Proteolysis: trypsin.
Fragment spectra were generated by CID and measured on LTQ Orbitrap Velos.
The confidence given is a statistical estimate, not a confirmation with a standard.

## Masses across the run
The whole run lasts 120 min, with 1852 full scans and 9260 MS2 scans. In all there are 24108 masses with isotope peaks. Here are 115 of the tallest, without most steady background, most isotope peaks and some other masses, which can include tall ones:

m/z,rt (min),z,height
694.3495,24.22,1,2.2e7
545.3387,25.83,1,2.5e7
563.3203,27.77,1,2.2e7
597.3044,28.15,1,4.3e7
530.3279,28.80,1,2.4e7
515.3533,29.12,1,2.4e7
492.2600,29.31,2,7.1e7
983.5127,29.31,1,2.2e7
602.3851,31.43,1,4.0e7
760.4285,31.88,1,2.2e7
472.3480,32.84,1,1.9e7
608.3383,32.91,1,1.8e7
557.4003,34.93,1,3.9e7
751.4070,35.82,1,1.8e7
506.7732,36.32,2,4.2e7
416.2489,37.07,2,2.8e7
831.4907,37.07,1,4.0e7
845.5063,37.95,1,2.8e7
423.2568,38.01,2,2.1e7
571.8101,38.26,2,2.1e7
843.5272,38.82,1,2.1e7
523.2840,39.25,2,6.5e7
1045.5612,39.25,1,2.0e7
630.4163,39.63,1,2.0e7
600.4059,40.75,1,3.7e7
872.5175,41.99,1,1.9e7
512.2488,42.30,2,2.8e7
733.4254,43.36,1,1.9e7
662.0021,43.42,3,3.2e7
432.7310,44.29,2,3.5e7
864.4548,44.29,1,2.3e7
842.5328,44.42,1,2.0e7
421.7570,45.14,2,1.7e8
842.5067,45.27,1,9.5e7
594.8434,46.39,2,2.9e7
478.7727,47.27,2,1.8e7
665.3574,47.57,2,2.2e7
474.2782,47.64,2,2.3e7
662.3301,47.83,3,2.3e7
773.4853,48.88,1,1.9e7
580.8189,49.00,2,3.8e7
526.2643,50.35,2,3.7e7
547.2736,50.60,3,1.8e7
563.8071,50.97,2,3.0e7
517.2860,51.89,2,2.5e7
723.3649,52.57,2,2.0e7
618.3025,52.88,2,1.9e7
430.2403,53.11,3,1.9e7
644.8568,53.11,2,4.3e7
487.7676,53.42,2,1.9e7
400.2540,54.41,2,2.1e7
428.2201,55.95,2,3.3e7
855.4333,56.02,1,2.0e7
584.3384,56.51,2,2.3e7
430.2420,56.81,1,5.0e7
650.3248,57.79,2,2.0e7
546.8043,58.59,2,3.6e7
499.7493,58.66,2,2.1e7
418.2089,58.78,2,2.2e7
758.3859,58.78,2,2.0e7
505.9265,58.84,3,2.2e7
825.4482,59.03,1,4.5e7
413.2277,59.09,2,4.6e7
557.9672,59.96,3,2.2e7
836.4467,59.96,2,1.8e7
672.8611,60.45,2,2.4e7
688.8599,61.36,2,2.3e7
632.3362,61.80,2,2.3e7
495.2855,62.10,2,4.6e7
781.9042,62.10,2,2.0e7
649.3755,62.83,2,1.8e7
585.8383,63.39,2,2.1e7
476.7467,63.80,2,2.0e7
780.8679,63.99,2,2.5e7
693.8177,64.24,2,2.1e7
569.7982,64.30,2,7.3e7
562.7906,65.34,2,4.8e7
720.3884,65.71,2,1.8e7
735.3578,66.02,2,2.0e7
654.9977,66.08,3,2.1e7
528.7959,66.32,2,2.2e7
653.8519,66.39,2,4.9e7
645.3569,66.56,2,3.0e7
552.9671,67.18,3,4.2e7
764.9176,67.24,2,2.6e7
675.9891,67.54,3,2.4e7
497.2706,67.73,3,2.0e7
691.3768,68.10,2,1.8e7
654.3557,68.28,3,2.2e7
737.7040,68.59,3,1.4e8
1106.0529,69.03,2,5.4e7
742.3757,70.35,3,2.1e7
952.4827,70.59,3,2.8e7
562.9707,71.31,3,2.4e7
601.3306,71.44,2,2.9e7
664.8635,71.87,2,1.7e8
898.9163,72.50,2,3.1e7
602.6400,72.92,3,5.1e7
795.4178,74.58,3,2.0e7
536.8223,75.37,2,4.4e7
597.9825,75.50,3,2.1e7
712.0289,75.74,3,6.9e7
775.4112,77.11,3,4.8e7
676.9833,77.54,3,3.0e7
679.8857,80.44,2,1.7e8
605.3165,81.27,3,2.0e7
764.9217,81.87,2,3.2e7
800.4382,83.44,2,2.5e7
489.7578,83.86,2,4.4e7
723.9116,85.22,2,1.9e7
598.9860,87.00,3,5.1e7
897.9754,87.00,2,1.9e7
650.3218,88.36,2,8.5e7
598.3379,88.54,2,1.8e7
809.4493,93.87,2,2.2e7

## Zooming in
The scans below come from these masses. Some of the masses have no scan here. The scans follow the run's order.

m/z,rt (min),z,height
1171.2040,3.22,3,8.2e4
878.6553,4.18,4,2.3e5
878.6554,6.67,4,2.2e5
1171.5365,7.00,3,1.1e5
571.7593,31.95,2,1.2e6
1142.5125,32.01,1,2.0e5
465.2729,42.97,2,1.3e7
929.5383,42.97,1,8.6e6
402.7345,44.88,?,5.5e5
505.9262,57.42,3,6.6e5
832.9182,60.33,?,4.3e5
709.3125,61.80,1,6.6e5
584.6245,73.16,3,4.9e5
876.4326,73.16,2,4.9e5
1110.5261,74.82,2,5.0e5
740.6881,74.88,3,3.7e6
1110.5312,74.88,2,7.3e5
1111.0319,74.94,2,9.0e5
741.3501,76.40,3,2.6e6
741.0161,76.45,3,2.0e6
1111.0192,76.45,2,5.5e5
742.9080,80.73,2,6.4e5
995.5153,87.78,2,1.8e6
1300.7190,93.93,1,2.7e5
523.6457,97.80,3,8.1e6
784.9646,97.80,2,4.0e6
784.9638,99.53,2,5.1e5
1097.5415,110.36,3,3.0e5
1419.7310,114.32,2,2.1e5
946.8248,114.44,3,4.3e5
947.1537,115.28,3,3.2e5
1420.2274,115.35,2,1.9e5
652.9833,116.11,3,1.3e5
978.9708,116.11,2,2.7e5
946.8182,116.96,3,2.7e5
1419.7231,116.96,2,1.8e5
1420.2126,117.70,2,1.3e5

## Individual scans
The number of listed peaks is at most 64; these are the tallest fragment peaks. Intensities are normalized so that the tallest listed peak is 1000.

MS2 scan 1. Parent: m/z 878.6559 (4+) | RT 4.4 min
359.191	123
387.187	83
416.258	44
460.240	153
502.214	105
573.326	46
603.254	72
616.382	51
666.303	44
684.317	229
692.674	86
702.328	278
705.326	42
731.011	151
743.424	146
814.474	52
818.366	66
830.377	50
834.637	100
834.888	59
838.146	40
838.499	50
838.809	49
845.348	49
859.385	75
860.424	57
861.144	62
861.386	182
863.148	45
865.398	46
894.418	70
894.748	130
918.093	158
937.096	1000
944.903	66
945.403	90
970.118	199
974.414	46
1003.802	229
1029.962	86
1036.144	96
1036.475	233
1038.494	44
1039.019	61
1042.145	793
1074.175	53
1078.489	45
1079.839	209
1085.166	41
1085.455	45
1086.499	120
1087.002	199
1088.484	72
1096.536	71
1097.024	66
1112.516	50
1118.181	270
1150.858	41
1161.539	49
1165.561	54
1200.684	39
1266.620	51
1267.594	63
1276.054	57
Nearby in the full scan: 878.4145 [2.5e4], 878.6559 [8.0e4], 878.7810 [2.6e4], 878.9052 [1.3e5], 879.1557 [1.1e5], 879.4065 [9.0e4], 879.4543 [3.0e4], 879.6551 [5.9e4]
Assigned peaks: 1038.49 = y19++, 692.67 = y19+++, 731.01 = y20+++ +D, 1161.54 = y21++ +M, 818.37 = y22+++ +M, 861.39 = y23+++ +E, 894.42 = y24+++ +V, 918.09 = y25+++ +A, 937.10 = y26+++ +G, 970.12 = y27+++ +V, 1003.80 = y28+++ +T, 1042.15 = y29+++ +D, 1079.84 = y30+++ +I, 1118.18 = y31+++ +D, 387.19 = b4, 502.21 = b5 +D, 603.25 = b6 +T, 702.33 = b7 +V, 830.38 = b9 +GA, 1087.00 = y20-H2O++, 684.32 = b7-H2O, 359.19 = a4, 894.75 = y24+++ isotope
Matches:
  ASDIDTVGAVEMMDPDHVIATLDEGGHLDMDLK as its M+1 isotope: 90%

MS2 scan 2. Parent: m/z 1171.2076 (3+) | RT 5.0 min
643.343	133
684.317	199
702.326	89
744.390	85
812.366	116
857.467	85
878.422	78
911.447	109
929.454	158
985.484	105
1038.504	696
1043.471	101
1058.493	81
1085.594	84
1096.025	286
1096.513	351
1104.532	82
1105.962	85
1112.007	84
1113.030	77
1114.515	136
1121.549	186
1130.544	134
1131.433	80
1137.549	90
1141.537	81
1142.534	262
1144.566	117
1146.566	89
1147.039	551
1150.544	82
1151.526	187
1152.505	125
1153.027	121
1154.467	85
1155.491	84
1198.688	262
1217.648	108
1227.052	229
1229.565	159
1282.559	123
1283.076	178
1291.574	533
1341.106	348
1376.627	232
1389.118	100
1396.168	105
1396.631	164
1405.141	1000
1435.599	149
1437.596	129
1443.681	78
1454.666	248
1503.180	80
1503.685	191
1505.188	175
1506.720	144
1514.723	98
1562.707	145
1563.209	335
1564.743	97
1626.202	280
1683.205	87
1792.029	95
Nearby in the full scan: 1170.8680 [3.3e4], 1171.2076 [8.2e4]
Assigned peaks: 985.48 = y9, 1114.52 = y10 +E, 1443.68 = y13 +TLD, 1514.72 = y14 +A, 1038.50 = y19++, 1096.03 = y20++ +D, 1227.05 = y22++ +MM, 1291.57 = y23++ +E, 1341.11 = y24++ +V, 1376.63 = y25++ +A, 1405.14 = y26++ +G, 1454.67 = y27++ +V, 1505.19 = y28++ +T, 1562.71 = y29++ +D, 702.33 = b7, 929.45 = b10 +GAV, 1058.49 = b11 +E, 1435.60 = b14 +MMD, 1141.54 = b22++, 1389.12 = b27++, 1503.18 = b29++ +LD, 1626.20 = b31++ +MD, 1096.51 = y10-H2O, 1153.03 = y21-NH3++, 1282.56 = y23-H2O++, 1396.63 = y26-NH3++, 684.32 = b7-H2O, 812.37 = b9-H2O, 911.45 = b10-H2O, 1283.08 = b25-H2O++, 1503.69 = b29++ isotope, 1563.21 = y29++ isotope
Matches:
  ASDIDTVGAVEMMDPDHVIATLDEGGHLDMDLK as its M+1 isotope: 99%

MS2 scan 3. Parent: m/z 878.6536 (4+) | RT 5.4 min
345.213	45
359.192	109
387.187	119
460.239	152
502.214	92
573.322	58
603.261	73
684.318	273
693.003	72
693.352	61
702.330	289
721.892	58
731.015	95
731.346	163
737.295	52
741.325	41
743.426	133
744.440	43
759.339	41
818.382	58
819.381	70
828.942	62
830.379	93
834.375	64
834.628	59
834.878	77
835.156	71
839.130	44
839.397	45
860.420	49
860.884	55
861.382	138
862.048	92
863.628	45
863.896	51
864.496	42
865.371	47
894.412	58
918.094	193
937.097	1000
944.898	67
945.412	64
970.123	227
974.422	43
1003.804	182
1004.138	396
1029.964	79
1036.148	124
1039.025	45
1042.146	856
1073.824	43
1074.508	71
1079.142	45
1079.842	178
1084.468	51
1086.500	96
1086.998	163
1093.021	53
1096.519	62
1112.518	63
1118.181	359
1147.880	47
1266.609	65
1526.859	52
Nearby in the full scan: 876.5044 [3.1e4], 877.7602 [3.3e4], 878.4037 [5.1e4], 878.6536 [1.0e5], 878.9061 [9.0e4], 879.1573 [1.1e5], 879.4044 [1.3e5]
Assigned peaks: 731.02 = y20+++, 818.38 = y22+++ +MM, 861.38 = y23+++ +E, 894.41 = y24+++ +V, 918.09 = y25+++ +A, 937.10 = y26+++ +G, 970.12 = y27+++ +V, 1003.80 = y28+++ +T, 1042.15 = y29+++ +D, 1079.84 = y30+++ +I, 1118.18 = y31+++ +D, 387.19 = b4, 502.21 = b5 +D, 603.26 = b6 +T, 702.33 = b7 +V, 1084.47 = b31+++, 684.32 = b7-H2O, 359.19 = a4, 731.35 = y20+++ isotope, 1004.14 = y28+++ isotope
Matches:
  ASDIDTVGAVEMMDPDHVIATLDEGGHLDMDLK as its M+1 isotope: 90%

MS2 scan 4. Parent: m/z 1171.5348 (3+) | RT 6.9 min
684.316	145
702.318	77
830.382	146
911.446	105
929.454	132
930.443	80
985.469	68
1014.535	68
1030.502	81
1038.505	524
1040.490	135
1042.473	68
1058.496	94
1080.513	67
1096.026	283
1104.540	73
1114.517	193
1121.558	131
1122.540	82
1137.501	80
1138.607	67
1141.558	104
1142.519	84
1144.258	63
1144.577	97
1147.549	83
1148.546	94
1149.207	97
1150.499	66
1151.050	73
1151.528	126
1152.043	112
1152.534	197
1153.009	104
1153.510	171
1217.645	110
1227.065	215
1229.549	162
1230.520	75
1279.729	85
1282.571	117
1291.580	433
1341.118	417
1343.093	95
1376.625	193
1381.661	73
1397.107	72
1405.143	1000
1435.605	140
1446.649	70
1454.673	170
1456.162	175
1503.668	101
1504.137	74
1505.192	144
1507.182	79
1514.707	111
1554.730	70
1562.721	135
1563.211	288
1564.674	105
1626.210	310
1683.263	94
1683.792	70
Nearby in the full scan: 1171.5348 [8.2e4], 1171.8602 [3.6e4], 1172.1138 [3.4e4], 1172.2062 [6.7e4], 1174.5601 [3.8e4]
Assigned peaks: 985.47 = y9, 1114.52 = y10 +E, 1229.55 = y11 +D, 1514.71 = y14 +ATL, 1038.51 = y19++, 1096.03 = y20++ +D, 1227.07 = y22++ +MM, 1291.58 = y23++ +E, 1341.12 = y24++ +V, 1376.63 = y25++ +A, 1405.14 = y26++ +G, 1454.67 = y27++ +V, 1505.19 = y28++ +T, 1562.72 = y29++ +D, 702.32 = b7, 830.38 = b9 +GA, 929.45 = b10 +V, 1058.50 = b11 +E, 1435.61 = b14 +MMD, 1141.56 = b22++, 1626.21 = b31++, 1152.53 = y21-H2O++, 1153.01 = y21-NH3++, 1282.57 = y23-H2O++, 684.32 = b7-H2O, 911.45 = b10-H2O, 1040.49 = b11-H2O, 1030.50 = a11, 1153.51 = y21-NH3++ isotope, 1563.21 = y29++ isotope
Matches:
  ASDIDTVGAVEMMDPDHVIATLDEGGHLDMDLK as its M+2 isotope: 90%

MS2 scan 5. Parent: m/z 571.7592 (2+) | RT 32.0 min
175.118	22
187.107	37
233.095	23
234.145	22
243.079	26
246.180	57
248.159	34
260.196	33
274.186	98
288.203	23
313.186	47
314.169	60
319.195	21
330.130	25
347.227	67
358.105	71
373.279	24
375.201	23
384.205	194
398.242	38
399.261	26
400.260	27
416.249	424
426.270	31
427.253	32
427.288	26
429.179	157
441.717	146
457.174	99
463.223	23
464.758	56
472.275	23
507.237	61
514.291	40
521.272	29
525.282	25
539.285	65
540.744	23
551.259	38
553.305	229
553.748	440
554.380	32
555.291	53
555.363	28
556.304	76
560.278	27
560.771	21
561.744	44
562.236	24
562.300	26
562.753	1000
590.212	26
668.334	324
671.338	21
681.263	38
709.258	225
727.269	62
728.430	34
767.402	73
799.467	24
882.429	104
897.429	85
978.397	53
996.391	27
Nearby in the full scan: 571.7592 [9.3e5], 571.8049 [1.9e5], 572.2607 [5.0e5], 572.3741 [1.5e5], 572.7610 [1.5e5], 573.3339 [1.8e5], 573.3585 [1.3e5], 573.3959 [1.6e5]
Assigned peaks: 319.20 = y3 +TAK, 416.25 = y4 +P, 553.31 = y5 +H, 668.33 = y6 +D, 767.40 = y7 +V, 384.21 = y7++, 882.43 = y8 +D, 441.72 = y8++, 507.24 = y9++ +M, 590.21 = b5, 727.27 = b6 +H, 398.24 = y4-H2O, 375.20 = y7-H2O++, 243.08 = b2-H2O, 358.11 = b3-H2O, 457.17 = b4-H2O, 709.26 = b6-H2O, 978.40 = b9-H2O, 233.10 = a2, 562.75 = p-H2O++, 330.13 = internal-DVD
Matches:
  EMDVDHPTAK: 99%

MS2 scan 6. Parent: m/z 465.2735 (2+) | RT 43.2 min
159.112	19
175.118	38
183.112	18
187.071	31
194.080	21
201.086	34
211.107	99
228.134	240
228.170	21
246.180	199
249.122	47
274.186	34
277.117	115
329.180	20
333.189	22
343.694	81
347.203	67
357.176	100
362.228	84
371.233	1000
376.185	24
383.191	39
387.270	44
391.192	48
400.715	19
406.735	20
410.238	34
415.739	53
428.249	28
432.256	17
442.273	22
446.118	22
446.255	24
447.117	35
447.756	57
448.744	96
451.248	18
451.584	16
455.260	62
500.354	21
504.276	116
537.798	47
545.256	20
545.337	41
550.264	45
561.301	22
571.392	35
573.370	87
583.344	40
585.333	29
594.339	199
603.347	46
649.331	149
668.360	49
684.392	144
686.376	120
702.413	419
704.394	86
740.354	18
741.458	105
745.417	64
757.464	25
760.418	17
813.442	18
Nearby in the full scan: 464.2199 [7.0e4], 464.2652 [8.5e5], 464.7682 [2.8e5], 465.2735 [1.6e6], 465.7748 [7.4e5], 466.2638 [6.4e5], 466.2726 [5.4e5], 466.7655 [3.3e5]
Assigned peaks: 175.12 = y1 +R, 347.20 = y3 +TA, 573.37 = y5 +IL, 702.41 = y6 +E, 415.74 = y7++ +Q, 228.13 = b2 +VQ, 357.18 = b3 +E, 583.34 = b5 +IL, 684.39 = b6 +T, 442.27 = y4-H2O, 813.44 = y7-NH3, 406.74 = y7-H2O++, 211.11 = b2-NH3, 329.18 = a3
Matches:
  VQEILTAR: 85%

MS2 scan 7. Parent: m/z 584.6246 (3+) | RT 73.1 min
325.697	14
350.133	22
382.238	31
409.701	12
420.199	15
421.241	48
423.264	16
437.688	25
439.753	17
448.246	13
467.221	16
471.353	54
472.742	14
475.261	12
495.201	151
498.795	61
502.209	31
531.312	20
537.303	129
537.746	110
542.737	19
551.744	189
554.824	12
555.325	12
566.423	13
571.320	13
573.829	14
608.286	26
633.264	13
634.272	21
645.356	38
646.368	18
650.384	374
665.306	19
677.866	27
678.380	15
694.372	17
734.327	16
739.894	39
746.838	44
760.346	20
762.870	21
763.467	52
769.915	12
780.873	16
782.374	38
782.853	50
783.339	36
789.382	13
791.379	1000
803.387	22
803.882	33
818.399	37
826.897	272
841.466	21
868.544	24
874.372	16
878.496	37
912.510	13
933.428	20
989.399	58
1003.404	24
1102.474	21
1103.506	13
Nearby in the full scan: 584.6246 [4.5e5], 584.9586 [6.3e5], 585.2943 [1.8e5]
Assigned peaks: 423.26 = y3 +YIK, 537.30 = y4 +N, 650.38 = y5 +I, 325.70 = y5++, 763.47 = y6 +I, 382.24 = y6++, 878.50 = y7 +D, 439.75 = y7++, 762.87 = y12++, 791.38 = y13++ +G, 826.90 = y14++ +A, 874.37 = b8, 437.69 = b8++, 989.40 = b9 +D, 495.20 = b9++, 1102.47 = b10 +I, 551.74 = b10++, 608.29 = b11++ +I, 665.31 = b12++ +N, 746.84 = b13++ +Y, 803.39 = b14++ +I, 782.37 = y13-H2O++, 542.74 = b10-H2O++, 803.88 = b14++ isotope
Matches:
  VAGDRMDEDIINYIK: 99%

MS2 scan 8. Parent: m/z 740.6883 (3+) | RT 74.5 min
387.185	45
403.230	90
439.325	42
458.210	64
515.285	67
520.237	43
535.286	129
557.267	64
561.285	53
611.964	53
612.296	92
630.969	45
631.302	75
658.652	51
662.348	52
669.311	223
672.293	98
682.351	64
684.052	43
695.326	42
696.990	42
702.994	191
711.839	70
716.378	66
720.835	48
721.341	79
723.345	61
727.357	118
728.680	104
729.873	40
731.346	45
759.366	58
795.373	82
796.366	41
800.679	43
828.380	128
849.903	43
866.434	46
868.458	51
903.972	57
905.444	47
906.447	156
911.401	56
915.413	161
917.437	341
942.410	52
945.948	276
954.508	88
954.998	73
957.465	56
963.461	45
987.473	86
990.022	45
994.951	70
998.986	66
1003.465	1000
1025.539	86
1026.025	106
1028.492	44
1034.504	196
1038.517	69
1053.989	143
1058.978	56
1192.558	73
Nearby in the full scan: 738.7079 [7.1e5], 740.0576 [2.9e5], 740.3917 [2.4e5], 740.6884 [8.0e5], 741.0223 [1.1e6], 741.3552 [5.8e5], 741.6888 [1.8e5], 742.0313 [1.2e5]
Assigned peaks: 557.27 = y5, 672.29 = y6 +D, 828.38 = y8 +GV, 915.41 = y9 +S, 458.21 = y9++, 1028.49 = y10 +I, 731.35 = y15++, 795.37 = y16++ +Q, 917.44 = y18++ +PF, 945.95 = y19++ +G, 630.97 = y19+++, 1003.47 = y20++ +D, 669.31 = y20+++, 1053.99 = y21++ +T, 702.99 = y21+++, 387.19 = b4, 631.30 = b6 +PF, 759.37 = b7 +Q, 963.46 = b9 +GF, 1192.56 = b12 +TGA, 994.95 = y20-NH3++
Matches:
  ITDGPFQGFTGAISGVDSEHGK: 99%

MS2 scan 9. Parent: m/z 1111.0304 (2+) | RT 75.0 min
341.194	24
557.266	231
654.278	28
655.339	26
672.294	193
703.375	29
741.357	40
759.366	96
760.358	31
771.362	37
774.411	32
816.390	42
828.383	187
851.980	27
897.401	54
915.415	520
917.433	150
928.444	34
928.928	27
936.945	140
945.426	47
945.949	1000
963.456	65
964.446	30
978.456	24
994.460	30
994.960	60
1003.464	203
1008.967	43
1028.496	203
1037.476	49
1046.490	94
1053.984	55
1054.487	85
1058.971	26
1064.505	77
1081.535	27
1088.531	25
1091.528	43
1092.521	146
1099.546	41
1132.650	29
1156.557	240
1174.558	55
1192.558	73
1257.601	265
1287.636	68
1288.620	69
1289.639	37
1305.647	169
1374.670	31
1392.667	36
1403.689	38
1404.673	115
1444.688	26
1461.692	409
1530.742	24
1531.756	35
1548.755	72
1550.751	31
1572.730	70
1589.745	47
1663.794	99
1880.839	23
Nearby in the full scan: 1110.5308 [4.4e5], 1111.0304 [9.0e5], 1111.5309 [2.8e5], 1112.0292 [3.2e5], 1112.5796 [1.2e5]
Assigned peaks: 341.19 = y3 +HGK, 557.27 = y5 +SE, 672.29 = y6 +D, 771.36 = y7 +V, 828.38 = y8 +G, 915.42 = y9 +S, 1028.50 = y10 +I, 1099.55 = y11 +A, 1156.56 = y12 +G, 1257.60 = y13 +T, 1404.67 = y14 +F, 1461.69 = y15 +G, 1589.75 = y16 +Q, 917.43 = y18++ +PF, 945.95 = y19++ +G, 1003.46 = y20++ +D, 1053.98 = y21++ +T, 759.37 = b7, 816.39 = b8 +G, 963.46 = b9 +F, 1064.51 = b10 +T, 1192.56 = b12 +GA, 1305.65 = b13 +I, 1392.67 = b14 +S, 1548.76 = b16 +GV, 1663.79 = b17 +D, 1008.97 = b20++ +SEH, 1037.48 = b21++ +G, 654.28 = y6-H2O, 897.40 = y9-H2O, 1081.54 = y11-H2O, 1572.73 = y16-NH3, 936.95 = y19-H2O++, 994.46 = y20-H2O++, 994.96 = y20-NH3++, 741.36 = b7-H2O, 1046.49 = b10-H2O, 1174.56 = b12-H2O, 1287.64 = b13-H2O, 1288.62 = b13-NH3, 1374.67 = b14-H2O, 1530.74 = b16-H2O, 1054.49 = y21++ isotope, 1531.76 = b16-H2O isotope
Matches:
  ITDGPFQGFTGAISGVDSEHGK as its M+1 isotope: 99%

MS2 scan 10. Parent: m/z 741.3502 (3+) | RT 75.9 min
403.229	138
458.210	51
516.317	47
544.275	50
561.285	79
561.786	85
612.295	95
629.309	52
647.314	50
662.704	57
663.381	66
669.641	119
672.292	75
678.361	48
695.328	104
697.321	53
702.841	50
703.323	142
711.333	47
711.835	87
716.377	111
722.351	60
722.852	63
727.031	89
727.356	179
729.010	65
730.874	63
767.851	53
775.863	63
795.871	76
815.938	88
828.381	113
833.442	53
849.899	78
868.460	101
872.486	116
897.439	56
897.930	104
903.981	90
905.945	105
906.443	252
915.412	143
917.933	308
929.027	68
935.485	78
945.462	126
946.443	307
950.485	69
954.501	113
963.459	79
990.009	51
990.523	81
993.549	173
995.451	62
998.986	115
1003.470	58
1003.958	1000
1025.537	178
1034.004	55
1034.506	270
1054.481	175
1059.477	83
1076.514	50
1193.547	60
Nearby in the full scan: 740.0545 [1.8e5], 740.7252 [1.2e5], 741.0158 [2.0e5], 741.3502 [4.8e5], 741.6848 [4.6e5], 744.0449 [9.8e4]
Assigned peaks: 672.29 = y6, 828.38 = y8 +GV, 915.41 = y9 +S, 458.21 = y9++, 629.31 = y13++, 702.84 = y14++ +F, 795.87 = y16++ +Q(+0.98)G, 917.93 = y18++ +PF, 946.44 = y19++ +G, 1003.96 = y20++ +D, 669.64 = y20+++, 1054.48 = y21++ +T, 703.32 = y21+++, 1193.55 = b12, 722.35 = y15-H2O++, 995.45 = y20-NH3++, 722.85 = y15-H2O++ isotope
Matches:
  ITDGPFQ(+0.98)GFTGAISGVDSEHGK as its M+1 isotope: 65%

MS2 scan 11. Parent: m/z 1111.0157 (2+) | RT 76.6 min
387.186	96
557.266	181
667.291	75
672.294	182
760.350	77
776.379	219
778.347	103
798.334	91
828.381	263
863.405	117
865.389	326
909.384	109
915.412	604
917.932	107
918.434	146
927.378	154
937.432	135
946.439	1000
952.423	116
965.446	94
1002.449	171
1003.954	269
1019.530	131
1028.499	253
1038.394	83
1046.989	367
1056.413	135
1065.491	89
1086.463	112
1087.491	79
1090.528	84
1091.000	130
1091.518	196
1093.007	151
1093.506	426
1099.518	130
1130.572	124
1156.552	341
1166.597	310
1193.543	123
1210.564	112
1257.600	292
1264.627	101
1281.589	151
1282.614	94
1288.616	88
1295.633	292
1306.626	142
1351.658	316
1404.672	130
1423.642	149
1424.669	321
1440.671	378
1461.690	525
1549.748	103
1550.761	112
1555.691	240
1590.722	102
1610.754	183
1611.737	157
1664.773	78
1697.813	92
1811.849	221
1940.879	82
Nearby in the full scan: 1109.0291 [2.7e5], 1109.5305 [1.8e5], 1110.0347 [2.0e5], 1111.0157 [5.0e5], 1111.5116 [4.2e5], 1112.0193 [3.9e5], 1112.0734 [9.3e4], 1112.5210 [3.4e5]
Compared with scan 8, the neutral mass is about 0.97 Da heavier. The peaks in common include that scan's b4, y5, y6, y8, y9 and y10. Shifted by that mass, divided by the ion's charge: scan 8's b7 to 760.35, b12 to 1193.54, y18++ to 917.93, y19++ to 946.44, y20++ to 1003.95.
Assigned peaks: 557.27 = y5, 672.29 = y6 +D, 828.38 = y8 +GV, 915.41 = y9 +S, 1028.50 = y10 +I, 1156.55 = y12 +GA, 1257.60 = y13 +T, 1404.67 = y14 +F, 1461.69 = y15 +G, 1590.72 = y16 +Q(+0.98), 917.93 = y18++ +PF, 946.44 = y19++ +G, 1003.95 = y20++ +D, 387.19 = b4, 760.35 = b7 +PFQ(+0.98), 1065.49 = b10 +GFT, 1193.54 = b12 +GA, 1306.63 = b13 +I, 1549.75 = b16 +SGV, 1664.77 = b17 +D, 937.43 = y19-H2O++, 1288.62 = b13-H2O, 918.43 = y18++ isotope, 1550.76 = b16 isotope
Matches:
  ITDGPFQ(+0.98)GFTGAISGVDSEHGK: 98%

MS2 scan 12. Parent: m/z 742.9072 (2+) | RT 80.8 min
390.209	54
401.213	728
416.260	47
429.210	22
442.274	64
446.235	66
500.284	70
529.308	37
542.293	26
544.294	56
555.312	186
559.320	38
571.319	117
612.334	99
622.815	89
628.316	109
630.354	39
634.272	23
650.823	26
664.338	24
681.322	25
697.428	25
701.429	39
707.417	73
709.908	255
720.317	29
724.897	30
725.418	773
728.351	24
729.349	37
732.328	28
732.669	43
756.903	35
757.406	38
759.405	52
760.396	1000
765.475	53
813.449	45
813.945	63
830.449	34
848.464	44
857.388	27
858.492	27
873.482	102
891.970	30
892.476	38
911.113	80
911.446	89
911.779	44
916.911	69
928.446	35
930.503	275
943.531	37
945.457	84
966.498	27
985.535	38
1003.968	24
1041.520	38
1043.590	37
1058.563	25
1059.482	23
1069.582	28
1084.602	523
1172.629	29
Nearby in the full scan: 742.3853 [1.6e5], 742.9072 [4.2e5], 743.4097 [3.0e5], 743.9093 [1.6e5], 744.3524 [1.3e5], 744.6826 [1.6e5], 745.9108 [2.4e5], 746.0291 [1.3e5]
Assigned peaks: 401.21 = y3 +PER, 500.28 = y4 +V, 760.40 = y6 +PY, 873.48 = y7 +L, 930.50 = y8 +G, 1043.59 = y9 +L, 555.31 = b6, 612.33 = b7 +G, 725.42 = b8 +L, 985.54 = b10 +PY, 1084.60 = b11 +V, 697.43 = a8
Matches:
  GALEALGLPYVPER: 90%

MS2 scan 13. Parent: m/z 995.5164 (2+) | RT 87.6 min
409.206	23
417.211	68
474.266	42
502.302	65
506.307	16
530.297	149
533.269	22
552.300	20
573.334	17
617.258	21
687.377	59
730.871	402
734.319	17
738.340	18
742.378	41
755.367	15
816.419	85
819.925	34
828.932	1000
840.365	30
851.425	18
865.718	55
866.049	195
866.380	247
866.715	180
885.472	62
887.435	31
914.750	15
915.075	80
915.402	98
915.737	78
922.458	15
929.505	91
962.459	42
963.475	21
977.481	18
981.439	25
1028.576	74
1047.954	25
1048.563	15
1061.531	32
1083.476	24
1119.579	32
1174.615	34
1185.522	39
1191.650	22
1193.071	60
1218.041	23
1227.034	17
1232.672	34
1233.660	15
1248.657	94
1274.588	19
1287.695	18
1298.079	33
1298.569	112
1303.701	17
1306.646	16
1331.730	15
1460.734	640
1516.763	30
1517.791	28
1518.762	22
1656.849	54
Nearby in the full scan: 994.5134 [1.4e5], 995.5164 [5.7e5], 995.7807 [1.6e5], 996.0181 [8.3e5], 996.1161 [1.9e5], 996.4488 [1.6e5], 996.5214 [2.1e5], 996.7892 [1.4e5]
Assigned peaks: 474.27 = y4, 573.33 = y5 +V, 687.38 = y6 +N, 816.42 = y7 +E, 929.51 = y8 +I, 1028.58 = y9 +V, 1248.66 = y11 +GY, 1460.73 = y13 +PD, 730.87 = y13++, 1656.85 = y15 +PV, 828.93 = y15++, 885.47 = y16++ +I, 530.30 = b5, 742.38 = b7 +PD, 962.46 = b9 +GY, 1061.53 = b10 +V, 1174.62 = b11 +I, 1516.76 = b14 +ENV, 819.93 = y15-H2O++, 502.30 = a5, 409.21 = internal-PVPD
Matches:
  YGIPVPDGYVIENVGELR: 99%

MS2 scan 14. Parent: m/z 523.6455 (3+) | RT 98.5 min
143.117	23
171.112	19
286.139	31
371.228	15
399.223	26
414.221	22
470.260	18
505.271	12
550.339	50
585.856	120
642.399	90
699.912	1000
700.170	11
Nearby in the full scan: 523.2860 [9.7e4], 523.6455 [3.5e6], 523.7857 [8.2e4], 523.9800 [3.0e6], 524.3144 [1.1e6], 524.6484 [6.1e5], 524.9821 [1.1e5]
Assigned peaks: 550.34 = y10++, 585.86 = y11++ +A, 642.40 = y12++ +L, 699.91 = y13++ +D, 171.11 = b2 +GI, 286.14 = b3 +D, 399.22 = b4 +L, 470.26 = b5 +A, 371.23 = y6-H2O++, 143.12 = a2
Matches:
  GIDLAVAAVIEELKK: 90%

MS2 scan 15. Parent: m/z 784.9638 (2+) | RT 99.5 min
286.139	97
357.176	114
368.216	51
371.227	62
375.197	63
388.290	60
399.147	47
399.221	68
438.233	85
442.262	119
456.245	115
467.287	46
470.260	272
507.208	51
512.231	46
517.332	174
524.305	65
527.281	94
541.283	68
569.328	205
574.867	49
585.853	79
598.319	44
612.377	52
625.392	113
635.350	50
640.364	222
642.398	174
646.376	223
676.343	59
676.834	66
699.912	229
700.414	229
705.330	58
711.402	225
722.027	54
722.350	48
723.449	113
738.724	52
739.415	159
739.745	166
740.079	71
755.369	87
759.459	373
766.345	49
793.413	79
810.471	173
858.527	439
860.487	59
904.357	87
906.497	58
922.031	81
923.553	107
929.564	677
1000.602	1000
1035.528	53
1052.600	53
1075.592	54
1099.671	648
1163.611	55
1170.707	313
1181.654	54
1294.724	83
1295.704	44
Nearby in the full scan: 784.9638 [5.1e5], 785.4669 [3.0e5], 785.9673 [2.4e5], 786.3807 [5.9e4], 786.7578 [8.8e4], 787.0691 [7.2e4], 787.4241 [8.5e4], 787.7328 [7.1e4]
Same neutral mass as scan 14, at another charge. Recurring here: scan 14's b3, b4, b5, y11++, y12++ and y13++.
Assigned peaks: 388.29 = y3 +LKK, 517.33 = y4 +E, 646.38 = y5 +E, 759.46 = y6 +I, 858.53 = y7 +V, 929.56 = y8 +A, 1000.60 = y9 +A, 1099.67 = y10 +V, 1170.71 = y11 +A, 585.85 = y11++, 642.40 = y12++ +L, 699.91 = y13++ +D, 286.14 = b3 +GID, 399.22 = b4 +L, 470.26 = b5 +A, 569.33 = b6 +V, 640.36 = b7 +A, 711.40 = b8 +A, 810.47 = b9 +V, 923.55 = b10 +I, 1052.60 = b11 +E, 1294.72 = b13 +EL, 371.23 = a4, 442.26 = a5, 700.41 = y13++ isotope
Matches:
  GIDLAVAAVIEELKK: 99%

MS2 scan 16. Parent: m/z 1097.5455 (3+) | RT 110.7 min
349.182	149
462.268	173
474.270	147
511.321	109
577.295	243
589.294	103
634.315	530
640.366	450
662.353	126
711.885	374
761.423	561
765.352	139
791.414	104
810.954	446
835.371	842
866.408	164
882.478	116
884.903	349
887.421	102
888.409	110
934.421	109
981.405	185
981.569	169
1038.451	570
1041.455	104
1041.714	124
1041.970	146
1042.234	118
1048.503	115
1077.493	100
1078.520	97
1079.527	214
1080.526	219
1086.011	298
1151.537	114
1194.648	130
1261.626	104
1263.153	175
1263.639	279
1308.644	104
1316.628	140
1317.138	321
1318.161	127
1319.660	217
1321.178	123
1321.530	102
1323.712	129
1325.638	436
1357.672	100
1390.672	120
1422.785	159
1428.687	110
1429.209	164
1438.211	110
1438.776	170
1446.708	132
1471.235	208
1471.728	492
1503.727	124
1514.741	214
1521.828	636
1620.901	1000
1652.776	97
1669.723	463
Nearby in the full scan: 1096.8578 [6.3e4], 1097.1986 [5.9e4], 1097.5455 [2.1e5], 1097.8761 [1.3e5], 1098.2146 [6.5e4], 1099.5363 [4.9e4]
Assigned peaks: 349.18 = y3 +SSR, 462.27 = y4 +L, 577.30 = y5 +D, 634.32 = y6 +G, 765.35 = y7 +M, 866.41 = y8 +T, 1038.45 = y10 +GD, 1151.54 = y11 +L, 1669.72 = y15, 835.37 = y15++, 884.90 = y16++ +V, 1048.50 = y19++ +EVV, 1325.64 = y24++, 1446.71 = y26++ +LE, 511.32 = b6, 640.37 = b7 +E, 1194.65 = b12, 1323.71 = b13 +E, 1422.79 = b14 +V, 1521.83 = b15 +V, 1620.90 = b16 +V, 1316.63 = y24-H2O++, 1317.14 = y24-NH3++, 1438.21 = y26-NH3++
Matches:
  AGGVILEPIMNVEVVVPEEYLGDTMGDLSSR as its M+1 isotope: 99%

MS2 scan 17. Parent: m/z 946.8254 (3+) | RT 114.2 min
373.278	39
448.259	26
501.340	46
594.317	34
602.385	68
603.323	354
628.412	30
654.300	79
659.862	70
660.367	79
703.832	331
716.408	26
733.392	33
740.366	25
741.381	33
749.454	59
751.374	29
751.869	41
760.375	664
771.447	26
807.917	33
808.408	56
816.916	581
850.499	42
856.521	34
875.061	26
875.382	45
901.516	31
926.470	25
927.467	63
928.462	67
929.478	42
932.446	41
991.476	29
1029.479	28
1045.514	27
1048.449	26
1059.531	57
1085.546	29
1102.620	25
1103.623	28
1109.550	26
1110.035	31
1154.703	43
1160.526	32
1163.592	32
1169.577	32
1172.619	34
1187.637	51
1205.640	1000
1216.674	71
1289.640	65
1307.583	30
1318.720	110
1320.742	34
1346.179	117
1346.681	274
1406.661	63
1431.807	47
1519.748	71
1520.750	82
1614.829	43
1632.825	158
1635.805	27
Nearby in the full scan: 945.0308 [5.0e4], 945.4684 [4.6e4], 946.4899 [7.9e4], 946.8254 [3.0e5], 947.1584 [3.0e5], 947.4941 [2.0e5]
Assigned peaks: 373.28 = y3 +IIK, 501.34 = y4 +Q, 602.39 = y5 +T, 749.45 = y6 +F, 850.50 = y7 +T, 1205.64 = y10 +PEE, 603.32 = y10++, 1318.72 = y11 +L, 659.86 = y11++, 1431.81 = y12 +L, 716.41 = y12++, 1029.48 = b10, 1160.53 = b11 +M, 1307.58 = b12 +F, 1406.66 = b13 +V, 1519.75 = b14 +L, 1632.83 = b15 +L, 1187.64 = y10-H2O, 594.32 = y10-H2O++, 1614.83 = b15-H2O, 660.37 = y11++ isotope, 1520.75 = b14 isotope
Matches:
  VQELSTENGAMFVLLPEETFTQIIK as its M+1 isotope: 90%

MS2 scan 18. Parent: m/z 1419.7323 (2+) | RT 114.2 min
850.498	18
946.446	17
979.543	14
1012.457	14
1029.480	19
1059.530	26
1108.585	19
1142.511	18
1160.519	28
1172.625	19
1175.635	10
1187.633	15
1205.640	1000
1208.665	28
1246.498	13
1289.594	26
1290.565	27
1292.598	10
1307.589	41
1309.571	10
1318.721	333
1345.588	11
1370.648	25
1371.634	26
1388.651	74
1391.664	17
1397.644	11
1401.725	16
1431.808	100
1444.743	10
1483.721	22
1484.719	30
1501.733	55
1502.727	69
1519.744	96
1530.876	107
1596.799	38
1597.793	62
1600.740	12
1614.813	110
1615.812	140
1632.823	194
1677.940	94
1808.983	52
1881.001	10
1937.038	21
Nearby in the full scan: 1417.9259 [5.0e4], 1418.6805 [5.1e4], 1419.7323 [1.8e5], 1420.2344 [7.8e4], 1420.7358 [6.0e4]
Assigned peaks: 850.50 = y7, 979.54 = y8 +E, 1108.59 = y9 +E, 1205.64 = y10 +P, 1318.72 = y11 +L, 1431.81 = y12 +L, 1530.88 = y13 +V, 1677.94 = y14 +F, 1808.98 = y15 +M, 1937.04 = y17 +GA, 1029.48 = b10, 1160.52 = b11 +M, 1307.59 = b12 +F, 1519.74 = b14 +VL, 1632.82 = b15 +L, 1187.63 = y10-H2O, 1012.46 = b10-NH3, 1142.51 = b11-H2O, 1290.57 = b12-NH3, 1388.65 = b13-H2O, 1501.73 = b14-H2O, 1502.73 = b14-NH3, 1614.81 = b15-H2O, 1615.81 = b15-NH3
Matches:
  VQELSTENGAMFVLLPEETFTQIIK as its M+1 isotope: 85%

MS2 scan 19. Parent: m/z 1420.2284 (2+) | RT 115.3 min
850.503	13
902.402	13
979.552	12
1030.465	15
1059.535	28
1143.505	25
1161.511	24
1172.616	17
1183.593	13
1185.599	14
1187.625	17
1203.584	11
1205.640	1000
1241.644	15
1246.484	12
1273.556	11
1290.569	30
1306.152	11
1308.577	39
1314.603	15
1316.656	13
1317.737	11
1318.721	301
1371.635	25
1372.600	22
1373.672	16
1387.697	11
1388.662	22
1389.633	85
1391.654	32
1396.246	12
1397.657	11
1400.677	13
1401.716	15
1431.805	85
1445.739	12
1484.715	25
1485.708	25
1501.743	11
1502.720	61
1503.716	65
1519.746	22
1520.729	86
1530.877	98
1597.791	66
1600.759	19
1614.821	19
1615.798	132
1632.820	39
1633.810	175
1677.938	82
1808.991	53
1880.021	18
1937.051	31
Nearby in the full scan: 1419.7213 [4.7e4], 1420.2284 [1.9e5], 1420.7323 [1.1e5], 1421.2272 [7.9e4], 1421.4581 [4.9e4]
Assigned peaks: 850.50 = y7, 979.55 = y8 +E, 1205.64 = y10 +PE, 1318.72 = y11 +L, 1431.81 = y12 +L, 1530.88 = y13 +V, 1677.94 = y14 +F, 1808.99 = y15 +M, 1880.02 = y16 +A, 1937.05 = y17 +G, 1241.64 = y22++, 1306.15 = y23++ +E, 902.40 = b8, 1030.47 = b10 +GA, 1161.51 = b11 +M, 1308.58 = b12 +F, 1520.73 = b14 +VL, 1633.81 = b15 +L, 1187.63 = y10-H2O, 1143.51 = b11-H2O, 1290.57 = b12-H2O, 1389.63 = b13-H2O, 1502.72 = b14-H2O, 1503.72 = b14-NH3, 1615.80 = b15-H2O
Matches:
  VQELSTEN(+0.98)GAMFVLLPEETFTQIIK as its M+1 isotope: 90%

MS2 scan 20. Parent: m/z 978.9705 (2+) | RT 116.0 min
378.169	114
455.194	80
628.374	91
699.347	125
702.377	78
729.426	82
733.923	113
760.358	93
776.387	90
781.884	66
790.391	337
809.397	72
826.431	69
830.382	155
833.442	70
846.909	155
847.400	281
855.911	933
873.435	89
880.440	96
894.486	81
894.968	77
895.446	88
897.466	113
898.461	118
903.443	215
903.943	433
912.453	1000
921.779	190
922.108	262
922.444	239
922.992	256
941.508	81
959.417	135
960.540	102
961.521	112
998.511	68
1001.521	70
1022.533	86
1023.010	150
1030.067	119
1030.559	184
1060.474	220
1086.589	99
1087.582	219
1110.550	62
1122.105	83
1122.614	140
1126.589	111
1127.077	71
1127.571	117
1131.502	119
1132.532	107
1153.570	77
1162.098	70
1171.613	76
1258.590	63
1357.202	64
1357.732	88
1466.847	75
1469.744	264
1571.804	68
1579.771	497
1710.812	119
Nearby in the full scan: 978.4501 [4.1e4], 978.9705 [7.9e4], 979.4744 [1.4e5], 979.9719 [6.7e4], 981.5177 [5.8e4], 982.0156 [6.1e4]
Assigned peaks: 378.17 = y3 +MLD, 699.35 = y6 +HAL, 830.38 = y7 +M, 959.42 = y8 +E, 1060.47 = y9 +T, 1131.50 = y10 +A, 826.43 = b7, 897.47 = b8 +A, 998.51 = b9 +T, 1258.59 = b11 +EM, 1579.77 = b14 +HAL, 790.39 = b14++, 1710.81 = b15 +M, 855.91 = b15++, 912.45 = b16++ +L, 809.40 = b7-NH3, 880.44 = b8-NH3, 781.88 = b14-NH3++, 846.91 = b15-H2O++, 847.40 = b15-NH3++, 903.44 = b16-H2O++, 903.94 = b16-NH3++, 898.46 = b8 isotope
Matches:
  NLNLEELATEMHALMLD: 99%

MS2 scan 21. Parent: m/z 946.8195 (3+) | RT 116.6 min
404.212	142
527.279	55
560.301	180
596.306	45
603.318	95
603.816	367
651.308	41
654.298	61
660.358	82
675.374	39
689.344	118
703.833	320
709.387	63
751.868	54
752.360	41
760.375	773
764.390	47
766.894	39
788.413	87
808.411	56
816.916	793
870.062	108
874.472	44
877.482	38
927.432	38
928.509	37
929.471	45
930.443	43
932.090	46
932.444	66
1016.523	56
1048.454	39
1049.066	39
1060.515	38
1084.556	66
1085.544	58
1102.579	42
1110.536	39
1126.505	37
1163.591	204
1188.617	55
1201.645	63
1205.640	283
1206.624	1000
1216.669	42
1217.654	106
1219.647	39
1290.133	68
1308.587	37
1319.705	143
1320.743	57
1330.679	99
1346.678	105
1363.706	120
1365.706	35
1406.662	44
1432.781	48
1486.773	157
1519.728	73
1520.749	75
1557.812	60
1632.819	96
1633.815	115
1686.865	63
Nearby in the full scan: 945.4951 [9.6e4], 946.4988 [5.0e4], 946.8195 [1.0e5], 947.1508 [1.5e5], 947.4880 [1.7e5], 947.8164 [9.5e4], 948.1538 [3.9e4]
Assigned peaks: none
Matches: no confident match

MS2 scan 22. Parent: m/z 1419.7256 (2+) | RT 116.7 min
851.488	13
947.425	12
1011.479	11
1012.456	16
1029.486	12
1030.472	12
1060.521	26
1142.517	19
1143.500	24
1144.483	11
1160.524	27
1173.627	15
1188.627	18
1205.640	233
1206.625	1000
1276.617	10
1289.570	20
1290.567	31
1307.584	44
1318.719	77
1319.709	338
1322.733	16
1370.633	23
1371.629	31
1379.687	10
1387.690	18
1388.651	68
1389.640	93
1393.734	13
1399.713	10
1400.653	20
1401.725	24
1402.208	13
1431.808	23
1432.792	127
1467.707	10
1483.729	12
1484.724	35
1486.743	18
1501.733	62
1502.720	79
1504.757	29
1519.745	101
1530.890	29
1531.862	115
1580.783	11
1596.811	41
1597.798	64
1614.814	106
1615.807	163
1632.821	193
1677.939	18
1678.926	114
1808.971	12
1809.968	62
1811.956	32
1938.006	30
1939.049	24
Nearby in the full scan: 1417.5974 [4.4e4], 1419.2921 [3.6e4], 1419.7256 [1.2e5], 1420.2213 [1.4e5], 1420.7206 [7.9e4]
Assigned peaks: 851.49 = y7, 1206.63 = y10 +PEE, 1319.71 = y11 +L, 1432.79 = y12 +L, 1531.86 = y13 +V, 1678.93 = y14 +F, 1809.97 = y15 +M, 1029.49 = b10, 1160.52 = b11 +M, 1307.58 = b12 +F, 1519.75 = b14 +VL, 1632.82 = b15 +L, 1011.48 = b10-H2O, 1012.46 = b10-NH3, 1142.52 = b11-H2O, 1143.50 = b11-NH3, 1290.57 = b12-NH3, 1388.65 = b13-H2O, 1389.64 = b13-NH3, 1501.73 = b14-H2O, 1502.72 = b14-NH3, 1614.81 = b15-H2O, 1615.81 = b15-NH3
Matches:
  VQELSTENGAMFVLLPEETFTQ(+0.98)IIK: 50%
  QVELSTENGAMFVLLPEETFTQ(+0.98)IIK: 35%
The peaks leave doubt about the order of one residue pair.

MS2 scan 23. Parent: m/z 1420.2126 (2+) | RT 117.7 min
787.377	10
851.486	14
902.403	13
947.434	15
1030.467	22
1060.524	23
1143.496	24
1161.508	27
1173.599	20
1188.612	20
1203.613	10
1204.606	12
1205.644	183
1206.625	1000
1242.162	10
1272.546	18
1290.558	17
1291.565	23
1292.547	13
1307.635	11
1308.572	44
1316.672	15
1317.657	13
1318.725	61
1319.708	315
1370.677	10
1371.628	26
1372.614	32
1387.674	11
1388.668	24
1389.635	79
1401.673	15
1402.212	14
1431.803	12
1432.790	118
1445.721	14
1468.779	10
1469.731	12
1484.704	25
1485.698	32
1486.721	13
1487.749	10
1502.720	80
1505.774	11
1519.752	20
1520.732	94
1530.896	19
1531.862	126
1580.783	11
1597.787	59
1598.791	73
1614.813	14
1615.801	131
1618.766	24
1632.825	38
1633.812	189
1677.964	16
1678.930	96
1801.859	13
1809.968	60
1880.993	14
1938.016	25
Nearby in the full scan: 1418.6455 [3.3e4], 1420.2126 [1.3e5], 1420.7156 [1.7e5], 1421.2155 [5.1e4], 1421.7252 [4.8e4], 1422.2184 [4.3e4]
Assigned peaks: 851.49 = y7, 1206.63 = y10 +PEE, 1319.71 = y11 +L, 1432.79 = y12 +L, 1531.86 = y13 +V, 1678.93 = y14 +F, 1809.97 = y15 +M, 1880.99 = y16 +A, 1938.02 = y17 +G, 1370.68 = y24++, 787.38 = b7, 902.40 = b8 +N(+0.98), 1030.47 = b10 +GA, 1161.51 = b11 +M, 1308.57 = b12 +F, 1520.73 = b14 +VL, 1633.81 = b15 +L, 1188.61 = y10-H2O, 1143.50 = b11-H2O, 1290.56 = b12-H2O, 1389.64 = b13-H2O, 1502.72 = b14-H2O, 1615.80 = b15-H2O, 1291.57 = b12-H2O isotope
Matches:
  VQELSTEN(+0.98)GAMFVLLPEETFTQ(+0.98)IIK: 85%

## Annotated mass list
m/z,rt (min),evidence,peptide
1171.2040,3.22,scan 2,ASDIDTVGAVEMMDPDHVIATLDEGGHLDMDLK as its M+1 isotope
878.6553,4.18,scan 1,ASDIDTVGAVEMMDPDHVIATLDEGGHLDMDLK as its M+1 isotope
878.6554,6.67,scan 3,ASDIDTVGAVEMMDPDHVIATLDEGGHLDMDLK as its M+1 isotope
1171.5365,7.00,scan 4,ASDIDTVGAVEMMDPDHVIATLDEGGHLDMDLK as its M+2 isotope
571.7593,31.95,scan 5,EMDVDHPTAK
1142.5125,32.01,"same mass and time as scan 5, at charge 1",EMDVDHPTAK
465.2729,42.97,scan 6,VQEILTAR
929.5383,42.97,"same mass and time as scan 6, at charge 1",VQEILTAR
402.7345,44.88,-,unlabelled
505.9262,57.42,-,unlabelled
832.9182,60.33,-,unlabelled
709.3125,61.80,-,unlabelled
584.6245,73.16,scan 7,VAGDRMDEDIINYIK
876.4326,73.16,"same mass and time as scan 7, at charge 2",VAGDRMDEDIINYIK
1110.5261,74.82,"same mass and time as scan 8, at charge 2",ITDGPFQGFTGAISGVDSEHGK
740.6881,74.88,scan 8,ITDGPFQGFTGAISGVDSEHGK
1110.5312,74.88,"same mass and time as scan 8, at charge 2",ITDGPFQGFTGAISGVDSEHGK
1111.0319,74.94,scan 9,ITDGPFQGFTGAISGVDSEHGK as its M+1 isotope
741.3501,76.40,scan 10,ITDGPFQ(+0.98)GFTGAISGVDSEHGK as its M+1 isotope (uncertain)
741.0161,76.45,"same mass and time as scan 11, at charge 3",ITDGPFQ(+0.98)GFTGAISGVDSEHGK
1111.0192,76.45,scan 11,ITDGPFQ(+0.98)GFTGAISGVDSEHGK
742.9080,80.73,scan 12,GALEALGLPYVPER
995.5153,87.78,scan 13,YGIPVPDGYVIENVGELR
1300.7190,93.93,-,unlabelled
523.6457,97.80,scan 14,GIDLAVAAVIEELKK
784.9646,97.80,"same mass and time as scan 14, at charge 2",GIDLAVAAVIEELKK
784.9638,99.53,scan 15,GIDLAVAAVIEELKK
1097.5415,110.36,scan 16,AGGVILEPIMNVEVVVPEEYLGDTMGDLSSR as its M+1 isotope
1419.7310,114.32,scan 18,VQELSTENGAMFVLLPEETFTQIIK as its M+1 isotope
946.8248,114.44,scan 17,VQELSTENGAMFVLLPEETFTQIIK as its M+1 isotope
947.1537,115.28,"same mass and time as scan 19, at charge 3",VQELSTEN(+0.98)GAMFVLLPEETFTQIIK as its M+1 isotope
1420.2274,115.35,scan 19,VQELSTEN(+0.98)GAMFVLLPEETFTQIIK as its M+1 isotope
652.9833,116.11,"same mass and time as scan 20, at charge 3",NLNLEELATEMHALMLD
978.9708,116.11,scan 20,NLNLEELATEMHALMLD
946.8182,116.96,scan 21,unlabelled
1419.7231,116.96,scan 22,VQELSTENGAMFVLLPEETFTQ(+0.98)IIK (only a guess)
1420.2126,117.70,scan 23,VQELSTEN(+0.98)GAMFVLLPEETFTQ(+0.98)IIK